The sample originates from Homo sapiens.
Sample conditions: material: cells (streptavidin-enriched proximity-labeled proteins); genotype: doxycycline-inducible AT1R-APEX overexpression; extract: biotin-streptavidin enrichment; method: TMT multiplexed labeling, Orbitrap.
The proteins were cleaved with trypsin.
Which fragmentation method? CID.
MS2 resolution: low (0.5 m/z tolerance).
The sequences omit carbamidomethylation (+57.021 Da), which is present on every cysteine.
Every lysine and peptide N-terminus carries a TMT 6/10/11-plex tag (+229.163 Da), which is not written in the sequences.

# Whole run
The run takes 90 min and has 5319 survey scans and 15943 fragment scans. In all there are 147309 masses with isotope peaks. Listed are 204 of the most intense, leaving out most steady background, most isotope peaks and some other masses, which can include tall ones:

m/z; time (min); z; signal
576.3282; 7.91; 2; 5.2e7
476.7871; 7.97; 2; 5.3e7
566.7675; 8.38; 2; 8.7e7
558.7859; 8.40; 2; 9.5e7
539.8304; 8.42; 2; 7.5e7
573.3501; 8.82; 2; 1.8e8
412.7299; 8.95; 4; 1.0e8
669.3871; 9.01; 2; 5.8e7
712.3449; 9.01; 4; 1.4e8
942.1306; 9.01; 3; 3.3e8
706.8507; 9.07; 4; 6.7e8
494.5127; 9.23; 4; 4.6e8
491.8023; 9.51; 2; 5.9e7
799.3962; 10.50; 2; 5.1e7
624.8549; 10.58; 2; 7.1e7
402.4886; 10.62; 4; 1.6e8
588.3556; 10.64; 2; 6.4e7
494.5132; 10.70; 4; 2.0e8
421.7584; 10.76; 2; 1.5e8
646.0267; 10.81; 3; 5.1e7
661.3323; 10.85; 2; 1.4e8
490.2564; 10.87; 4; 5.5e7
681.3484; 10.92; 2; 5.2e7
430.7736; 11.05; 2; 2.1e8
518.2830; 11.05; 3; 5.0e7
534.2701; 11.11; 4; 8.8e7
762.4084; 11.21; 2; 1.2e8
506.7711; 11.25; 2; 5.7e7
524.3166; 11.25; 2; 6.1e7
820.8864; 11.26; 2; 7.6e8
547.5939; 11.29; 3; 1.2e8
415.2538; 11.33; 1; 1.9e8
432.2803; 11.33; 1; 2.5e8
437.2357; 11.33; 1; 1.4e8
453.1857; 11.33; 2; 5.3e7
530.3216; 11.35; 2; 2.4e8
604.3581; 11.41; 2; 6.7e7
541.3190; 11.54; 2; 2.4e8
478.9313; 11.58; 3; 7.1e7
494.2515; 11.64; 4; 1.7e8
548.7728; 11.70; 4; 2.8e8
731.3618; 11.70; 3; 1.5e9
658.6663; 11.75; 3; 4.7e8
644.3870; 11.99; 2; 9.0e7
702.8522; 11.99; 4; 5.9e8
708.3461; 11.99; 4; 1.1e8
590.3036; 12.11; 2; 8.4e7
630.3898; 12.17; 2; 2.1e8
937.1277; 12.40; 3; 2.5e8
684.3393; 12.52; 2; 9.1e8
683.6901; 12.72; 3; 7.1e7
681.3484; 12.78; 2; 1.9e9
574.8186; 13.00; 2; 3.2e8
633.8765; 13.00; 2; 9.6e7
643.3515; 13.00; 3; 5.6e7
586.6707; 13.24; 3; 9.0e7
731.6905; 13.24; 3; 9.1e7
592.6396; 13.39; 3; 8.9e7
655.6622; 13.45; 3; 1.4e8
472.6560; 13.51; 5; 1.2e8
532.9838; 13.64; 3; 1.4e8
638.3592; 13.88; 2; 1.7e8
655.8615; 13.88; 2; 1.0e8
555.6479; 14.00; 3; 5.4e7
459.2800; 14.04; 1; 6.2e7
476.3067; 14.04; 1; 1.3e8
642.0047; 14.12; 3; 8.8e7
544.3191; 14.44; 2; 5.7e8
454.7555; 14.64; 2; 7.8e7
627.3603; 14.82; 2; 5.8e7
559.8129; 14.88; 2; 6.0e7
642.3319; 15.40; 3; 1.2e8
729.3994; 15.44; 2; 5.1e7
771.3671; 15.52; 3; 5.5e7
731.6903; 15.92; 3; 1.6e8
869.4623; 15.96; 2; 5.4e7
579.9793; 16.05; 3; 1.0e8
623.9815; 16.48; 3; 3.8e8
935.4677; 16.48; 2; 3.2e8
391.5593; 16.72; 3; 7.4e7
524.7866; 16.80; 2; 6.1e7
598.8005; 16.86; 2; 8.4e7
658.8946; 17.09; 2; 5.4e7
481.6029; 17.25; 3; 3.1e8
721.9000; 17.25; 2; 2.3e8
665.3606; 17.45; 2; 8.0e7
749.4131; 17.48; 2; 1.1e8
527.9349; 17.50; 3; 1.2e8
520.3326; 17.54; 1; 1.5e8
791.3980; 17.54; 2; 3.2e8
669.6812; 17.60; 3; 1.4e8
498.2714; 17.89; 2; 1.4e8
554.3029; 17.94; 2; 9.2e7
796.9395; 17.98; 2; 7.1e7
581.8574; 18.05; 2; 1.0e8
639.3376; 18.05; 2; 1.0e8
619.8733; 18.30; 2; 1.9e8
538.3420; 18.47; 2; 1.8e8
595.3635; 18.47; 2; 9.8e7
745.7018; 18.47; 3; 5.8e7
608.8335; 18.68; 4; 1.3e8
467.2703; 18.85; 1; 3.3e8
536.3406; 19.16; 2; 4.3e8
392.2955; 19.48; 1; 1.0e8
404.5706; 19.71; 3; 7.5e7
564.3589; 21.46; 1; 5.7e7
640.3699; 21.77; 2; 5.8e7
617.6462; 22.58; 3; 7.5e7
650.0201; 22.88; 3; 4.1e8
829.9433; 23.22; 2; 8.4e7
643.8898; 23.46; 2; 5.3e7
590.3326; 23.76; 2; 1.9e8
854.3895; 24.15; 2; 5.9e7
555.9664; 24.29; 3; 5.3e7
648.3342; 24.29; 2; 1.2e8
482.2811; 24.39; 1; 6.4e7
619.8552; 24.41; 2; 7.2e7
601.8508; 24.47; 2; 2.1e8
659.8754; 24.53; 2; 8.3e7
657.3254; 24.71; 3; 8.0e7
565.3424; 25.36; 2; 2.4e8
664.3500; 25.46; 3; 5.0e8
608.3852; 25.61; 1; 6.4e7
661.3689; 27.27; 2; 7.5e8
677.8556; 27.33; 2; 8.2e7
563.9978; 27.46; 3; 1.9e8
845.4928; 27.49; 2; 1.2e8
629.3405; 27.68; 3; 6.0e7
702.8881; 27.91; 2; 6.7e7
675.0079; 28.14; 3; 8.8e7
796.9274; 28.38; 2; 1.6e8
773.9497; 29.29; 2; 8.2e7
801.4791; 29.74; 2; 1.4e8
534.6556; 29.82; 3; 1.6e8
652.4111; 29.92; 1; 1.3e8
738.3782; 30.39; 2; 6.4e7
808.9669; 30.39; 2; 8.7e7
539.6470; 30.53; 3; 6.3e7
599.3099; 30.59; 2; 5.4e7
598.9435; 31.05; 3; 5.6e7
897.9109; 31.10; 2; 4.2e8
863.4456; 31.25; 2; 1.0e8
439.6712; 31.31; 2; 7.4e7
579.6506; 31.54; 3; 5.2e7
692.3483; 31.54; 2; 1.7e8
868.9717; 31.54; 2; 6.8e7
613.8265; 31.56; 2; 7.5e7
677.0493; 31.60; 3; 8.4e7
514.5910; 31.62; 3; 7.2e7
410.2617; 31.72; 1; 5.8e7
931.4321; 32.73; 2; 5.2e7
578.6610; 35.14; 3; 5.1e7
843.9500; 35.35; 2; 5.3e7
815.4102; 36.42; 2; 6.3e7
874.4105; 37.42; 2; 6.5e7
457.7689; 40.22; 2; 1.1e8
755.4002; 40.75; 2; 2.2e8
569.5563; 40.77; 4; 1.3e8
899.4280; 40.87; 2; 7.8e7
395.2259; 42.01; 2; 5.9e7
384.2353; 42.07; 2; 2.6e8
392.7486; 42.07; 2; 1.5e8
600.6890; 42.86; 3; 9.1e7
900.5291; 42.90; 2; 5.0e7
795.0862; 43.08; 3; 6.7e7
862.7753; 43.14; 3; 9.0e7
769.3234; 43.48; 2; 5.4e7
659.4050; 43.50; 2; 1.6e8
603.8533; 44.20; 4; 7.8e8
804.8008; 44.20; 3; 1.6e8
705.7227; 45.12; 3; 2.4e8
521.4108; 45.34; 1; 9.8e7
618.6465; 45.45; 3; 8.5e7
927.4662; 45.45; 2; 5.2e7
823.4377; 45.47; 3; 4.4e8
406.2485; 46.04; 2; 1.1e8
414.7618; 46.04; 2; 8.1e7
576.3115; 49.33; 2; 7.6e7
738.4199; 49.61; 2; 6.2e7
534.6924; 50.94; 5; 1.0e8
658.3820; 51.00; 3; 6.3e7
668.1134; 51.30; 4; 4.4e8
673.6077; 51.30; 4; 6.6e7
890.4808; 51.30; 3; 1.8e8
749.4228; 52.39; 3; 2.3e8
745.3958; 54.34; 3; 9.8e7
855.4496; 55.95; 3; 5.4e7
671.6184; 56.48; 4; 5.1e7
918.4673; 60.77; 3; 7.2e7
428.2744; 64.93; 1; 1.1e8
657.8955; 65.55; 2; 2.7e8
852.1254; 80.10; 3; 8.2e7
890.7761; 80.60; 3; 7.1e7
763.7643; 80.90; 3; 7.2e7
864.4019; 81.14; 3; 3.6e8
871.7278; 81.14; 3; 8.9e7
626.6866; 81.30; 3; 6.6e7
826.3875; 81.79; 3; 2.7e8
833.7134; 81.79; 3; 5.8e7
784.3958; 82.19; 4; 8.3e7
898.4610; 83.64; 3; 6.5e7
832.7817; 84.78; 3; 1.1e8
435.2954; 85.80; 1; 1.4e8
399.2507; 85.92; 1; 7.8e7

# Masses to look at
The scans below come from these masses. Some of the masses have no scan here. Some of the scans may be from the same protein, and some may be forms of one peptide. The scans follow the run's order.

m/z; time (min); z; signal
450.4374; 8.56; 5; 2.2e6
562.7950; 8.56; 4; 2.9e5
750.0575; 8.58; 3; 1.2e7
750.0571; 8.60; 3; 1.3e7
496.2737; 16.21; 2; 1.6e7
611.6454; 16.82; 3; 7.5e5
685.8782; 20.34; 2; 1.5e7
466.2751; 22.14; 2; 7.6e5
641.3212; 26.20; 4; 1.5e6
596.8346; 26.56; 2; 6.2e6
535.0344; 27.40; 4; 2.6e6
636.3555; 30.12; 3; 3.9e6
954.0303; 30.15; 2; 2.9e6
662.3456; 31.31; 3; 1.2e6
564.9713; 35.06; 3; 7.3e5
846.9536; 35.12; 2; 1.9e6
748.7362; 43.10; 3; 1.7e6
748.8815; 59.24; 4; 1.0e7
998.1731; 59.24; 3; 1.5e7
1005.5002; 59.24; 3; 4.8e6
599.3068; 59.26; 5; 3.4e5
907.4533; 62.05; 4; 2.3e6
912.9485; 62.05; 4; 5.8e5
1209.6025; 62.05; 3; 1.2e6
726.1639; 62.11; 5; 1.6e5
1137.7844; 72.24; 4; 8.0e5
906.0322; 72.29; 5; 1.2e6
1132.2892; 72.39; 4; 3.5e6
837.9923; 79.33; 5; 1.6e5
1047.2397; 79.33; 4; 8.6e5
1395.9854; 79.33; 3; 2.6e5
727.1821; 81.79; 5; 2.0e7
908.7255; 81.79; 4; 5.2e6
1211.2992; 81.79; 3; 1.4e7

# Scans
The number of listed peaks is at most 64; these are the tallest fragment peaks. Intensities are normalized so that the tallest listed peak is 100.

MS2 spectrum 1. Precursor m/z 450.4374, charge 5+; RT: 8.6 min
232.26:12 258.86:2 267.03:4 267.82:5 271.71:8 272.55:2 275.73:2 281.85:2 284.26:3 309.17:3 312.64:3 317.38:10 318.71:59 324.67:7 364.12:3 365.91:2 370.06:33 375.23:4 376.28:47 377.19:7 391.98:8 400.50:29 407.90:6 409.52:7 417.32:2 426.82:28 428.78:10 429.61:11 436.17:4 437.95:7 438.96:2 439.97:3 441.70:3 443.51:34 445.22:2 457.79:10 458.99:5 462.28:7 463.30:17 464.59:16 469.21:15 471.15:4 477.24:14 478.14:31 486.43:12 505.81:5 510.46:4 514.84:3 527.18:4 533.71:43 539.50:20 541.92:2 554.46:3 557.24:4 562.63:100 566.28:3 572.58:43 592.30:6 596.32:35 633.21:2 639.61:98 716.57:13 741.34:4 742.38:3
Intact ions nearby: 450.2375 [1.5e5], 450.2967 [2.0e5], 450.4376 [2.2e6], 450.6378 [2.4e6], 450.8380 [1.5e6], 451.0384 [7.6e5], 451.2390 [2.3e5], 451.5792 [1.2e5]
Annotation: {"232.26": "y2^2", "317.38": "b4^2", "376.28": "y1", "377.19": "y1 13C", "463.30": "y2", "464.59": "y13^3", "486.43": "y8^2", "514.84": "y9^2", "539.50": "y15^3", "562.63": "b9^2", "633.21": "b4", "639.61": "b11^2", "716.57": "b13^2"}
Top hit: ATCAPQHGAPGPGPADASK
Confidence: 99%
Alternative assignments: none close

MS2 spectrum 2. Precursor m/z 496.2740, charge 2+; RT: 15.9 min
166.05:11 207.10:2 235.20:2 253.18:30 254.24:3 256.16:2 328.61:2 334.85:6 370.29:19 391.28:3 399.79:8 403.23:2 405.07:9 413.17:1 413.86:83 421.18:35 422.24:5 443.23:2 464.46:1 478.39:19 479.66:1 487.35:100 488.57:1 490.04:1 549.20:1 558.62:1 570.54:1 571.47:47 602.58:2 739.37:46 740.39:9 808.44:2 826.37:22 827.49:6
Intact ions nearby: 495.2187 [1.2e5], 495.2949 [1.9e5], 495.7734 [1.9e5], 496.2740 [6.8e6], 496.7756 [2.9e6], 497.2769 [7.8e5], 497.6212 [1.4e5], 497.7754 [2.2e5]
Annotation: {"166.05": "y1", "253.18": "y2", "421.18": "y4", "422.24": "y4 13C", "443.23": "b2", "487.35": "precursor-H2O^2", "571.47": "b3", "739.37": "b5", "740.39": "b5 13C", "808.44": "b6-H2O", "826.37": "b6", "827.49": "b6 13C"}
Top hit: VNQPASF
Confidence: 95%
Alternative assignments: none close

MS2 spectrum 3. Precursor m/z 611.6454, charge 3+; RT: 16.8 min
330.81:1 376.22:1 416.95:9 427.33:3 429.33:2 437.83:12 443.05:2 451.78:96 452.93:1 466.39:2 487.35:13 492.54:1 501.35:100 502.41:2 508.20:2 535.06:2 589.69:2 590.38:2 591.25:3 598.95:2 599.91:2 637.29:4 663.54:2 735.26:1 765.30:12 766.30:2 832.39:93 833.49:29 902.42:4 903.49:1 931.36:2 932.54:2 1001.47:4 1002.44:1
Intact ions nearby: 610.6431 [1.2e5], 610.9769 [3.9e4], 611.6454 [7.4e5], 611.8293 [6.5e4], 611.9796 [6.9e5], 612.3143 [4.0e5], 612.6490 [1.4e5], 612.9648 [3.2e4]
Annotation: {"416.95": "y8^2", "451.78": "b5^2", "501.35": "b6^2", "508.20": "b2", "591.25": "y5", "598.95": "y11^2", "637.29": "b3", "663.54": "y12^2", "765.30": "b4", "766.30": "b4 13C", "832.39": "y8", "833.49": "y8 13C", "902.42": "b5", "903.49": "b5 13C", "931.36": "y9", "932.54": "y9 13C", "1001.47": "b6", "1002.44": "b6 13C"}
Top hit: YN[Deamidated]EQHVPGSPFTAR
Confidence: 95%
Alternative assignments: none close

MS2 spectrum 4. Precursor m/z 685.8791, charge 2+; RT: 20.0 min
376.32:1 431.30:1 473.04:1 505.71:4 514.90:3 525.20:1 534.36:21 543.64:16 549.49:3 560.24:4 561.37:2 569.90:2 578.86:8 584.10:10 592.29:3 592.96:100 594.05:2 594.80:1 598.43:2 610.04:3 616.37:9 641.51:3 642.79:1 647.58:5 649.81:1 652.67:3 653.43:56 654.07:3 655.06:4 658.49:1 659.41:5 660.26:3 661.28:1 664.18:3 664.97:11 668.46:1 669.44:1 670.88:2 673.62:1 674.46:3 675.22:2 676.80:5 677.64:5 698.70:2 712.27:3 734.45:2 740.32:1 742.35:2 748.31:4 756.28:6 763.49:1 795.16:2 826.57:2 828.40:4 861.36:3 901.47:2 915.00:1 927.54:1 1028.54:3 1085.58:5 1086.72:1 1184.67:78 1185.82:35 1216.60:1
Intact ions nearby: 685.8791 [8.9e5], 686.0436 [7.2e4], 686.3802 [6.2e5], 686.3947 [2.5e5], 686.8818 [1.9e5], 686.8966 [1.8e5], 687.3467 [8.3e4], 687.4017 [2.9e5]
Annotation: {"659.41": "y7", "660.26": "y7 13C", "712.27": "b6", "1028.54": "b9", "1085.58": "b10", "1086.72": "b10 13C", "1184.67": "b11", "1185.82": "b11 13C"}
Top hit: ASGPGLNTTGVPA
Confidence: 99%
Alternative assignments: none close

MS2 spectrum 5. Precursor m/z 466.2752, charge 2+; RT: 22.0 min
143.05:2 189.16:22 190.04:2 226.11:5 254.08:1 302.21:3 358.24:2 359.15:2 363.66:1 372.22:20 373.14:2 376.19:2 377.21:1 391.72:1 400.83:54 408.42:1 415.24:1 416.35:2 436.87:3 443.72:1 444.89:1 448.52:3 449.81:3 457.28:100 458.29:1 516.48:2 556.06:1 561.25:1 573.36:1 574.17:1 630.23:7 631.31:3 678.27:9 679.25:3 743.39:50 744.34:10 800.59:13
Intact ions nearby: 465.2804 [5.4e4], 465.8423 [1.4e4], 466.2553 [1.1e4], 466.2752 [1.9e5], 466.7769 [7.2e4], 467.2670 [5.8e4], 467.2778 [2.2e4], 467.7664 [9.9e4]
Annotation: {"189.16": "y2", "302.21": "y3", "416.35": "y5", "457.28": "precursor-H2O^2", "630.23": "b6", "631.31": "b6 13C", "743.39": "b7", "744.34": "b7 13C", "800.59": "b8"}
Top hit: GAGTGGLGL
Confidence: 99%
Alternative assignments: none close

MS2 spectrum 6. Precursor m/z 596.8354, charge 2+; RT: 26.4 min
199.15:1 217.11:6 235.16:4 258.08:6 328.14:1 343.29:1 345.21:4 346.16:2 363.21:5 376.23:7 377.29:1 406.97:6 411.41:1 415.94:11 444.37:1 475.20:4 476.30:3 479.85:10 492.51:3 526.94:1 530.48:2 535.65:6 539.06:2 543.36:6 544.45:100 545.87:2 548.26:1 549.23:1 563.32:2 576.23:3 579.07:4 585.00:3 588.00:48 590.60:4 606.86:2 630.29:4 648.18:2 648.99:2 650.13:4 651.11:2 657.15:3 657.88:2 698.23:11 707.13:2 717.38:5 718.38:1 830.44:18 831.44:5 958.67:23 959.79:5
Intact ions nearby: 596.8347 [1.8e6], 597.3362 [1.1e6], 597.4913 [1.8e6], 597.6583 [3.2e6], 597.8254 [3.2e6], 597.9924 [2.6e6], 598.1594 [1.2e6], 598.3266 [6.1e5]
Annotation: {"217.11": "y2-H2O", "235.16": "y2", "345.21": "y3-H2O", "363.21": "y3", "543.36": "b3", "563.32": "y5", "588.00": "precursor-H2O^2", "630.29": "b4", "650.13": "y6", "651.11": "y6 13C", "717.38": "b5", "718.38": "b5 13C", "830.44": "b6", "831.44": "b6 13C", "958.67": "b7", "959.79": "b7 13C"}
Top hit: LTVSSLQES
Confidence: 99%
Alternative assignments: none close

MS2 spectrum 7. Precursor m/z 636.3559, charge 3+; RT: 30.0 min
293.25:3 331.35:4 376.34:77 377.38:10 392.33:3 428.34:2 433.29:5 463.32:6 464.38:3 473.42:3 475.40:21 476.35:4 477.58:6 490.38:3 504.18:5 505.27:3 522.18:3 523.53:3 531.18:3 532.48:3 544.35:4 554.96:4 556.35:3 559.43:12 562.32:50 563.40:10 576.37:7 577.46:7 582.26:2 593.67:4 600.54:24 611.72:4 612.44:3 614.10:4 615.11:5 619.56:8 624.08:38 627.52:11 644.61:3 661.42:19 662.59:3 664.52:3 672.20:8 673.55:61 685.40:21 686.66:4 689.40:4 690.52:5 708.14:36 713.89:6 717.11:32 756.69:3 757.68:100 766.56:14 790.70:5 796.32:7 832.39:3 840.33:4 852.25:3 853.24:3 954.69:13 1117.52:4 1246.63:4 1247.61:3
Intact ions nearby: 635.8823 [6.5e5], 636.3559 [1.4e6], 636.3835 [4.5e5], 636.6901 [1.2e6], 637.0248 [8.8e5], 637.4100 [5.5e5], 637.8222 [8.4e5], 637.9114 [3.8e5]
Annotation: {"376.34": "y1", "377.38": "y1 13C", "428.34": "b2", "475.40": "y2", "476.35": "y2 13C", "544.35": "y3-H2O", "556.35": "b3", "559.43": "b8^2", "562.32": "y3", "624.08": "b9^2", "661.42": "y4", "662.59": "y4 13C", "673.55": "b10^2", "685.40": "b4", "708.14": "b11-H2O^2", "717.11": "b11^2", "757.68": "b12-H2O^2", "766.56": "b12^2", "954.69": "b7", "1117.52": "b8", "1246.63": "b9", "1247.61": "b9 13C"}
Top hit: VVQEPGDYEVSVK
Confidence: 99%
Alternative assignments: none close

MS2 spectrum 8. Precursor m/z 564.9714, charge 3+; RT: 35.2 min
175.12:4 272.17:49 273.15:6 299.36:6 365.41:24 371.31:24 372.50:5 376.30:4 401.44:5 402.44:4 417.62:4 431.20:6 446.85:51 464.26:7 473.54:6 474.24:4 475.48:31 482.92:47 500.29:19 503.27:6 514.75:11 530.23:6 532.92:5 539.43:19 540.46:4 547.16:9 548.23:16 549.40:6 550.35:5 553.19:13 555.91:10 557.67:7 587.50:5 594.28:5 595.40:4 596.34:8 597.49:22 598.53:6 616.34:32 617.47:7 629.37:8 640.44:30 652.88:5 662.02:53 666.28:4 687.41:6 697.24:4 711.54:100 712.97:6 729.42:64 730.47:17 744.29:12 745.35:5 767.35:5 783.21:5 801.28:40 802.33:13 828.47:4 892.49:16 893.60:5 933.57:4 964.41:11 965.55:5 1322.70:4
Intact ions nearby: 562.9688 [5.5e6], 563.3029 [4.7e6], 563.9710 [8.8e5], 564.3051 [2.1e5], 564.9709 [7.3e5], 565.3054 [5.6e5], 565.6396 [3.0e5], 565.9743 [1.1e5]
Annotation: {"175.12": "y1", "272.17": "y2", "365.41": "b5^2", "371.31": "y3", "372.50": "y3 13C", "401.44": "y7^2", "446.85": "b6^2", "475.48": "b7^2", "482.92": "y8^2", "500.29": "y4", "530.23": "y9-H2O^2", "532.92": "b8^2", "539.43": "y9^2", "597.49": "b9^2", "616.34": "b4", "617.47": "b4 13C", "629.37": "y5", "652.88": "b10-H2O^2", "662.02": "b10^2", "711.54": "b11^2", "729.42": "b5", "730.47": "b5 13C", "744.29": "y6", "745.35": "y6 13C", "801.28": "y7", "802.33": "y7 13C", "892.49": "b6", "893.60": "b6 13C", "964.41": "y8", "965.55": "y8 13C", "1322.70": "b10"}
Top hit: SISVLYGDEEVPR
Confidence: 99%
Alternative assignments: none close

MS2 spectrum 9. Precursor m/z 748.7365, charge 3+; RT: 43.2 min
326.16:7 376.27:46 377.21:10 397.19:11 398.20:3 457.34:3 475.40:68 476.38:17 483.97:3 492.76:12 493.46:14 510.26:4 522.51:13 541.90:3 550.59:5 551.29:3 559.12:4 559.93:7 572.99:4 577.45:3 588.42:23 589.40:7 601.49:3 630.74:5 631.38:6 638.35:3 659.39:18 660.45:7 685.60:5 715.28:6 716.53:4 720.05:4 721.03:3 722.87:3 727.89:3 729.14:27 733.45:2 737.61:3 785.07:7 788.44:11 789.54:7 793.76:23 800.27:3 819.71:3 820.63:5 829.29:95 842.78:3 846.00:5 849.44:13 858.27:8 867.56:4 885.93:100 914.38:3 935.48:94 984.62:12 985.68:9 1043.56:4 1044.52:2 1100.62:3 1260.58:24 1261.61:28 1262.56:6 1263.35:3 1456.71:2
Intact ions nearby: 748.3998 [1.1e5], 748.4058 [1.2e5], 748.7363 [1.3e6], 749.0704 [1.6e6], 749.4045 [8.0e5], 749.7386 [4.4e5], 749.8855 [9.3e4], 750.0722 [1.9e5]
Annotation: {"376.27": "y1", "377.21": "y1 13C", "475.40": "y2", "476.38": "y2 13C", "492.76": "y7^2", "522.51": "b7^2", "541.90": "b8-H2O^2", "572.99": "y8^2", "588.42": "y3", "589.40": "y3 13C", "601.49": "y9^2", "630.74": "b9^2", "659.39": "y4", "660.45": "y4 13C", "722.87": "y11^2", "729.14": "b11^2", "788.44": "y5", "789.54": "y5 13C", "793.76": "b12^2", "829.29": "b13^2", "885.93": "b14^2", "914.38": "b6", "984.62": "y7", "985.68": "y7 13C", "1043.56": "b7", "1044.52": "b7 13C", "1100.62": "b8", "1260.58": "b9", "1456.71": "b11"}
Top hit: VQVQ[Deamidated]DNEGCPVEALVK
Confidence: 75%
Alternative assignments: VQ[Deamidated]VQDNEGCPVEALVK, probability 15%
These differ only in where the modification sits.

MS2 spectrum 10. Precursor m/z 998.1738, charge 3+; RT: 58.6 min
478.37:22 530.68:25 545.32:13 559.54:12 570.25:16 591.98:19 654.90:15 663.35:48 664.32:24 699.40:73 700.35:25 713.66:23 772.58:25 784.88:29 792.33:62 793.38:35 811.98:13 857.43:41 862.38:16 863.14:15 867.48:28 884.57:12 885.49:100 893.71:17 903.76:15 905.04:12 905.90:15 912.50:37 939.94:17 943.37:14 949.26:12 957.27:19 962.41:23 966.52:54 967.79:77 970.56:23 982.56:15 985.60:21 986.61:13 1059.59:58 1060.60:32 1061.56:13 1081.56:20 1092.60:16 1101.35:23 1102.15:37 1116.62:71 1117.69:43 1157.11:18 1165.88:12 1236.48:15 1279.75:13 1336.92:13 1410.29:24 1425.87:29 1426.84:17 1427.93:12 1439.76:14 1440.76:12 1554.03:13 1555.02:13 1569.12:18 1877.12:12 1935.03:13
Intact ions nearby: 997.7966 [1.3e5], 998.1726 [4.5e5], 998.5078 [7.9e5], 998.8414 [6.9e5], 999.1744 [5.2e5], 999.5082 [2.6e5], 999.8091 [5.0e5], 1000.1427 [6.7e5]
Annotation: {"478.37": "y4", "570.25": "b3", "591.98": "b9^2", "663.35": "y6", "664.32": "y6 13C", "699.40": "b4", "700.35": "b4 13C", "792.33": "y7", "793.38": "y7 13C", "857.43": "b14^2", "862.38": "y16^2", "867.48": "b6", "905.90": "y17^2", "962.41": "y9", "966.52": "b7", "967.79": "b16^2", "1059.59": "y10", "1060.60": "y10 13C", "1081.56": "b8", "1101.35": "b19^2", "1116.62": "y11", "1117.69": "y11 13C", "1165.88": "b20^2", "1279.75": "y12", "1425.87": "b12", "1426.84": "b12 13C", "1439.76": "y13", "1440.76": "y13 13C"}
Top hit: LQVEPAVDTSGVQCYGPGIEGQGVFR
Confidence: 99%
Alternative assignments: none close

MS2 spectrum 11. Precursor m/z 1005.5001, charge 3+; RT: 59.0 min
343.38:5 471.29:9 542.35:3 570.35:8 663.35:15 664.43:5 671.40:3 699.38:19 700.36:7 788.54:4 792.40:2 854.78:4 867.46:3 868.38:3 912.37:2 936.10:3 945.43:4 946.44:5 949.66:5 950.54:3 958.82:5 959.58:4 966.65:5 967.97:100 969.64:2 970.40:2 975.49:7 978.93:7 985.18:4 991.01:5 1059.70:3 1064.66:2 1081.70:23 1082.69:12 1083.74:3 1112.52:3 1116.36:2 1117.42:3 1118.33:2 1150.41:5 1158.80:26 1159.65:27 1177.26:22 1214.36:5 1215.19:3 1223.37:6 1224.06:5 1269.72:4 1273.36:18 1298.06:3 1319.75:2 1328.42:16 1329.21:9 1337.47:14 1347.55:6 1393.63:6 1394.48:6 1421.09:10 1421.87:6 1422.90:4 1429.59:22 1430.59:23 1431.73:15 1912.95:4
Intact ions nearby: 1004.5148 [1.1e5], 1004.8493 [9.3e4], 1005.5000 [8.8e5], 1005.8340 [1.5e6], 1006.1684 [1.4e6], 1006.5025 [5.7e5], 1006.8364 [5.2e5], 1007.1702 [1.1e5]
Annotation: none
Top hit: unidentified

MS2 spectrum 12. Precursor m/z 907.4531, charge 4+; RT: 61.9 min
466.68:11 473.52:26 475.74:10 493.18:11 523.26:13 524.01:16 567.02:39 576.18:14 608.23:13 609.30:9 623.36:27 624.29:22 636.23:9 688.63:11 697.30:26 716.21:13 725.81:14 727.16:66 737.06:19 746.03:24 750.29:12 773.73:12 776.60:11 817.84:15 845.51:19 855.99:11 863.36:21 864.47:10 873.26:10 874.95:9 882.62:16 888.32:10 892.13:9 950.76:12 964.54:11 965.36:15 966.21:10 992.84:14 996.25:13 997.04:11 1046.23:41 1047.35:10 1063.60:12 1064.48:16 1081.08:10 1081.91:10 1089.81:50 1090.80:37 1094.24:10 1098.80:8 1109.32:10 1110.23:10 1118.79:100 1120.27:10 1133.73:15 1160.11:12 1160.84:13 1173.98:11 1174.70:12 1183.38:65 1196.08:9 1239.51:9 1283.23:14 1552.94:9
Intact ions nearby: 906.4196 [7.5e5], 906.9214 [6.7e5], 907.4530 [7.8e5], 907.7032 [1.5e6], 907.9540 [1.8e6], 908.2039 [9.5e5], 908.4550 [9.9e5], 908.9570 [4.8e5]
Annotation: {"493.18": "y4", "608.23": "y5", "636.23": "b4", "727.16": "y17^3", "737.06": "y6", "750.29": "b6", "817.84": "b15^2", "863.36": "b7", "864.47": "b7 13C", "965.36": "y8", "966.21": "y8 13C", "996.25": "b16^2", "1063.60": "b9", "1089.81": "y17^2", "1094.24": "y9 or b18-H2O^2", "1160.11": "b19^2", "1239.51": "y20^2"}
Top hit: DAGYGGLSLSIEGPSKVDINTEDLEDGTCR
Confidence: 99%
Alternative assignments: none close

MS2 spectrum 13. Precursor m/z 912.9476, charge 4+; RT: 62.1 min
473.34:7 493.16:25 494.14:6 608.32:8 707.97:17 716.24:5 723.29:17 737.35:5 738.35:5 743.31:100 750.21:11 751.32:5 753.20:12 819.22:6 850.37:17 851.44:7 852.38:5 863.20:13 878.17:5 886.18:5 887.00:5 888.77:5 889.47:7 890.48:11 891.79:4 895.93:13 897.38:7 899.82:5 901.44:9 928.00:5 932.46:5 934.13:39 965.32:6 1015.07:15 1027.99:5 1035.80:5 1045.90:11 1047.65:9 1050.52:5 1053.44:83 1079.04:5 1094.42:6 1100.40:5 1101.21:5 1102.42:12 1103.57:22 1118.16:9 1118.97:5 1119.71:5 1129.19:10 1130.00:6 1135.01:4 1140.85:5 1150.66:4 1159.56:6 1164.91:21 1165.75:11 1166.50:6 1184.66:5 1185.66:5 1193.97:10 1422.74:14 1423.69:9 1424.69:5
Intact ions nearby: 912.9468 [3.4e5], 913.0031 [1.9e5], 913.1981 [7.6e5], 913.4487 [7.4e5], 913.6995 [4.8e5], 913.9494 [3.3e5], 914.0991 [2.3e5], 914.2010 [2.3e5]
Relative to scan 12, the neutral mass is about 21.98 Da heavier. The peaks in common include that scan's b6, b7, y4, y6 and y8. Moved by the same mass, divided by the ion's charge: that scan's y17^2 to 1100.40.
Annotation: {"473.34": "b3", "493.16": "y4", "494.14": "y4 13C", "737.35": "y6", "750.21": "b6", "751.32": "b6 13C", "753.20": "y18^3", "850.37": "y7", "851.44": "y7 13C", "863.20": "b7", "932.46": "b8-H2O", "965.32": "y8", "1045.90": "b17^2", "1053.44": "y27-H2O^3", "1100.40": "y17^2", "1102.42": "y29^3", "1103.57": "b18^2", "1129.19": "y18^2", "1159.56": "b19^2", "1193.97": "y19^2"}
Top hit: DAGYGGLSLSIEGPSKVDINTEDLEDGTCR and a sodium ion in place of a proton (+21.982 Da), position not fixed by the fragments
Confidence: 90%
Alternative assignments: none close

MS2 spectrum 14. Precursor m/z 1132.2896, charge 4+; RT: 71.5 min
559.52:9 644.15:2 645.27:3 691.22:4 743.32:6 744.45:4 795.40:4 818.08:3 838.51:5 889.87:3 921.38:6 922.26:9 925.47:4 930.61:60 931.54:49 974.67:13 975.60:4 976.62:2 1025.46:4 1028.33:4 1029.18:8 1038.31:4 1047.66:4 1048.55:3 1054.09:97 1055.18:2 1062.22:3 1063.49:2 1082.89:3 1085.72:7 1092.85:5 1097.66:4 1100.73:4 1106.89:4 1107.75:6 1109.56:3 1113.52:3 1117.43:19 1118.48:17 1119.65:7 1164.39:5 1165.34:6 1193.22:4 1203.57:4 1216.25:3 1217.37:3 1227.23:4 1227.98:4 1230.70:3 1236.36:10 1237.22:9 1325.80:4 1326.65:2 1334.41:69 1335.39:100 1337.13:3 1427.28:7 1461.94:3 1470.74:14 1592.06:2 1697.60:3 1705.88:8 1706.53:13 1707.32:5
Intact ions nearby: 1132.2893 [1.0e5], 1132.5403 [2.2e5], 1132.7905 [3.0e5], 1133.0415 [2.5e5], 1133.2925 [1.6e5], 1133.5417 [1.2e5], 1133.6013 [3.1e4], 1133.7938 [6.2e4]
Annotation: {"559.52": "y10^2", "691.22": "y6", "818.08": "b12^2", "838.51": "y15^2", "921.38": "y8", "930.61": "y17^2", "974.67": "b15^2", "1100.73": "y21^2", "1117.43": "y10", "1236.36": "b20^2", "1334.41": "b22^2", "1592.06": "b27^2"}
Top hit: VEYTPYEEGLHSVDVTYDGSPVPSSPFQVPVTEGCDPSR
Confidence: 90%
Alternative assignments: none close

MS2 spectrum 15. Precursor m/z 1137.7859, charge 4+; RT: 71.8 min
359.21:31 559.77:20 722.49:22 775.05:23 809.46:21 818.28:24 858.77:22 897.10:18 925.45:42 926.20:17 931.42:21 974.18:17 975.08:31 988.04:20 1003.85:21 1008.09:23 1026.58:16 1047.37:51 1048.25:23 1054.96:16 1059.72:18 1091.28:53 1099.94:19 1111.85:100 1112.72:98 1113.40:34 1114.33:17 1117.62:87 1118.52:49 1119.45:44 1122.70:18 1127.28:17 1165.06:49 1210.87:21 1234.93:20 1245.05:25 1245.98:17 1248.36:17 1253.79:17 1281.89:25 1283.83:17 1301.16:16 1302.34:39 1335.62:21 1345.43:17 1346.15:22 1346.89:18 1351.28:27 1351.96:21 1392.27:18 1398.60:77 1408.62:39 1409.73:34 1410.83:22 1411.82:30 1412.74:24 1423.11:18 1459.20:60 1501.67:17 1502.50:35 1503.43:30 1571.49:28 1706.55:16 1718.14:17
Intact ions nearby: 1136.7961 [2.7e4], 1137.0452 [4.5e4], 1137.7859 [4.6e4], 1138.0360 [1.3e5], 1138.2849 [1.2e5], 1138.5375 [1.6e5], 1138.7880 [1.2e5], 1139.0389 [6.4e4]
Annotation: {"359.21": "y3", "722.49": "b4", "818.28": "b12^2", "1117.62": "y10", "1118.52": "y10 13C", "1301.16": "y24^2", "1345.43": "b22^2", "1408.62": "y26^2", "1501.67": "y28^2"}
Top hit: VEYTPYEEGLHSVDVTYDGSPVPSSPFQVPVTEGCDPSR and a sodium ion in place of a proton (+21.982 Da), position not fixed by the fragments
Confidence: 30%
Alternative assignments: none close

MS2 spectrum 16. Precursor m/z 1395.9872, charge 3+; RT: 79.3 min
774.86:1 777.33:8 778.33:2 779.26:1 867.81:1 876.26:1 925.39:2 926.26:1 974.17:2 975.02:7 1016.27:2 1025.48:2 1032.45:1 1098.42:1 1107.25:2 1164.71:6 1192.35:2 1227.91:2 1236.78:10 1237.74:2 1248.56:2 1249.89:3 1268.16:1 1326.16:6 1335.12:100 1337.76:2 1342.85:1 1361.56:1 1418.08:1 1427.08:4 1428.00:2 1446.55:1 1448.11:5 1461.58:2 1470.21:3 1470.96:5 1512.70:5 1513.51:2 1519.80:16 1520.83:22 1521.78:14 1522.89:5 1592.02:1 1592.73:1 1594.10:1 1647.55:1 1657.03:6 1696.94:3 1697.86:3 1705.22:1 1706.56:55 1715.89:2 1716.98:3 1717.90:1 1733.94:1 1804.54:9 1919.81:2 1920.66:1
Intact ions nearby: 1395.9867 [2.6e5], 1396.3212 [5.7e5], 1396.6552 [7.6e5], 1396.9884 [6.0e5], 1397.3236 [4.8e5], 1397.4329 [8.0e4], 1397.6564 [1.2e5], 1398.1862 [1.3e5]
Annotation: {"777.33": "y7", "778.33": "y7 13C", "1519.80": "y14"}
Top hit: VEYTPYEEGLHSVDVTYDGSPVPSSPFQVPVTEGCD
Confidence: 90%
Alternative assignments: none close

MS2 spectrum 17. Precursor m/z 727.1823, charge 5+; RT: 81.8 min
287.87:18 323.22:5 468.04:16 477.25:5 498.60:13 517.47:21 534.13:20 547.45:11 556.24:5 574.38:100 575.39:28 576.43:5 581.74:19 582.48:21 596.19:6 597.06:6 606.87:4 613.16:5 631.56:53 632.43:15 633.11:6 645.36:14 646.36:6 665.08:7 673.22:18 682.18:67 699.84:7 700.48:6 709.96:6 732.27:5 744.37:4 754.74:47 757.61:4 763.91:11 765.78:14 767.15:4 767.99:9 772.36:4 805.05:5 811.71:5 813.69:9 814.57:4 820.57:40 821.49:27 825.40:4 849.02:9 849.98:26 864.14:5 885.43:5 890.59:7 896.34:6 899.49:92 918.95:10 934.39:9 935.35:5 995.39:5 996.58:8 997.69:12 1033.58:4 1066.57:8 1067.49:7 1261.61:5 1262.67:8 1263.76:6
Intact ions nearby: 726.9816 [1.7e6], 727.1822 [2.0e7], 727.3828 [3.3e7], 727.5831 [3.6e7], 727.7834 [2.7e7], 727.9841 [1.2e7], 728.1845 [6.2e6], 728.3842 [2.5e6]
Annotation: {"287.87": "y3^2", "323.22": "y4^2", "477.25": "y2", "517.47": "b7^2 or a3", "556.24": "y3-H2O", "574.38": "y3", "575.39": "y3 13C", "581.74": "b8^2", "631.56": "b9^2", "645.36": "y4", "646.36": "y4 13C", "682.18": "b10^2", "699.84": "y11^2", "744.37": "y5", "820.57": "y14^2", "918.95": "y16^2", "934.39": "b6", "935.35": "b6 13C", "996.58": "y18^2", "1033.58": "b7", "1261.61": "b9"}
Top hit: EEGPYEVEVTYDGVPVPGSPFPLEAVAPTK
Confidence: 90%
Alternative assignments: none close

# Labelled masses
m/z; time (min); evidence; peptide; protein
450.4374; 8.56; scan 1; ATCAPQHGAPGPGPADASK; FLNA
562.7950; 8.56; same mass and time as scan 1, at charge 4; ATCAPQHGAPGPGPADASK; FLNA
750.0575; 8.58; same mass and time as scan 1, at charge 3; ATCAPQHGAPGPGPADASK; FLNA
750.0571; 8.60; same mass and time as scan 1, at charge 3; ATCAPQHGAPGPGPADASK; FLNA
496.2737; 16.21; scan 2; VNQPASF; FLNA (or a close relative)
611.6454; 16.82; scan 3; YN[Deamidated]EQHVPGSPFTAR; FLNA
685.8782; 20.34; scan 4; ASGPGLNTTGVPA; FLNA
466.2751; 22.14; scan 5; GAGTGGLGL; FLNA (or a close relative)
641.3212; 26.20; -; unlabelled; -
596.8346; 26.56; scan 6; LTVSSLQES; FLNA
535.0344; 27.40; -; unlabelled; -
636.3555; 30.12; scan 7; VVQEPGDYEVSVK; FLNA
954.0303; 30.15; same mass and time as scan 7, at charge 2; VVQEPGDYEVSVK; FLNA
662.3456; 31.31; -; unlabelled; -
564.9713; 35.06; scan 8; SISVLYGDEEVPR; FLNA
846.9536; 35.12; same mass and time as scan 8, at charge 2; SISVLYGDEEVPR; FLNA
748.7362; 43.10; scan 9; VQVQ[Deamidated]DNEGCPVEALVK (site uncertain); FLNA
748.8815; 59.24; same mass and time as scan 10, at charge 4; LQVEPAVDTSGVQCYGPGIEGQGVFR; FLNA
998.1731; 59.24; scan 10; LQVEPAVDTSGVQCYGPGIEGQGVFR; FLNA
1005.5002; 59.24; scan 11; unlabelled; -
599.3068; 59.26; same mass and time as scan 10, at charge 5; LQVEPAVDTSGVQCYGPGIEGQGVFR; FLNA
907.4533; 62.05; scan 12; DAGYGGLSLSIEGPSKVDINTEDLEDGTCR; FLNA
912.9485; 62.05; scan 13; DAGYGGLSLSIEGPSKVDINTEDLEDGTCR + a sodium ion in place of a proton (+21.982 Da) (site open); FLNA
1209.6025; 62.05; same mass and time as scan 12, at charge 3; DAGYGGLSLSIEGPSKVDINTEDLEDGTCR; FLNA
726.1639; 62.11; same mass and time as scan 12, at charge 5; DAGYGGLSLSIEGPSKVDINTEDLEDGTCR; FLNA
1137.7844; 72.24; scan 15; VEYTPYEEGLHSVDVTYDGSPVPSSPFQVPVTEGCDPSR plus a sodium ion in place of a proton (+21.982 Da), site not determined (only a guess); FLNA, if the peptide is right
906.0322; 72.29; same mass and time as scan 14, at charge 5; VEYTPYEEGLHSVDVTYDGSPVPSSPFQVPVTEGCDPSR; FLNA
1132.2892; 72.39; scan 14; VEYTPYEEGLHSVDVTYDGSPVPSSPFQVPVTEGCDPSR; FLNA
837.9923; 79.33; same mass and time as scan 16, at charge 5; VEYTPYEEGLHSVDVTYDGSPVPSSPFQVPVTEGCD; FLNA
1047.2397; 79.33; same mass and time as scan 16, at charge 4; VEYTPYEEGLHSVDVTYDGSPVPSSPFQVPVTEGCD; FLNA
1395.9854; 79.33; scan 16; VEYTPYEEGLHSVDVTYDGSPVPSSPFQVPVTEGCD; FLNA
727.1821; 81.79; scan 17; EEGPYEVEVTYDGVPVPGSPFPLEAVAPTK; FLNA
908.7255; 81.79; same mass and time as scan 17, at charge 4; EEGPYEVEVTYDGVPVPGSPFPLEAVAPTK; FLNA
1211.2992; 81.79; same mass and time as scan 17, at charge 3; EEGPYEVEVTYDGVPVPGSPFPLEAVAPTK; FLNA

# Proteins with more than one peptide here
- Scans 1, 2, 3, 4, 5, 6, 7, 8, 9, 10, 12, 13, 14, 16 and 17: 14 peptides of Filamin-A (FLNA, P21333). These scans cover residues 709-724, 1037-1066, 1094-1102, 1247-1272, 1319-1357, 1520-1532, 1550-1562, 1938-1951, 2074-2103, 2298-2310, 2335-2343, 2347-2353 and 2541-2559 of its 2647 residues. 2 of the peptides could also come from a close relative. Scan 15 may belong here too.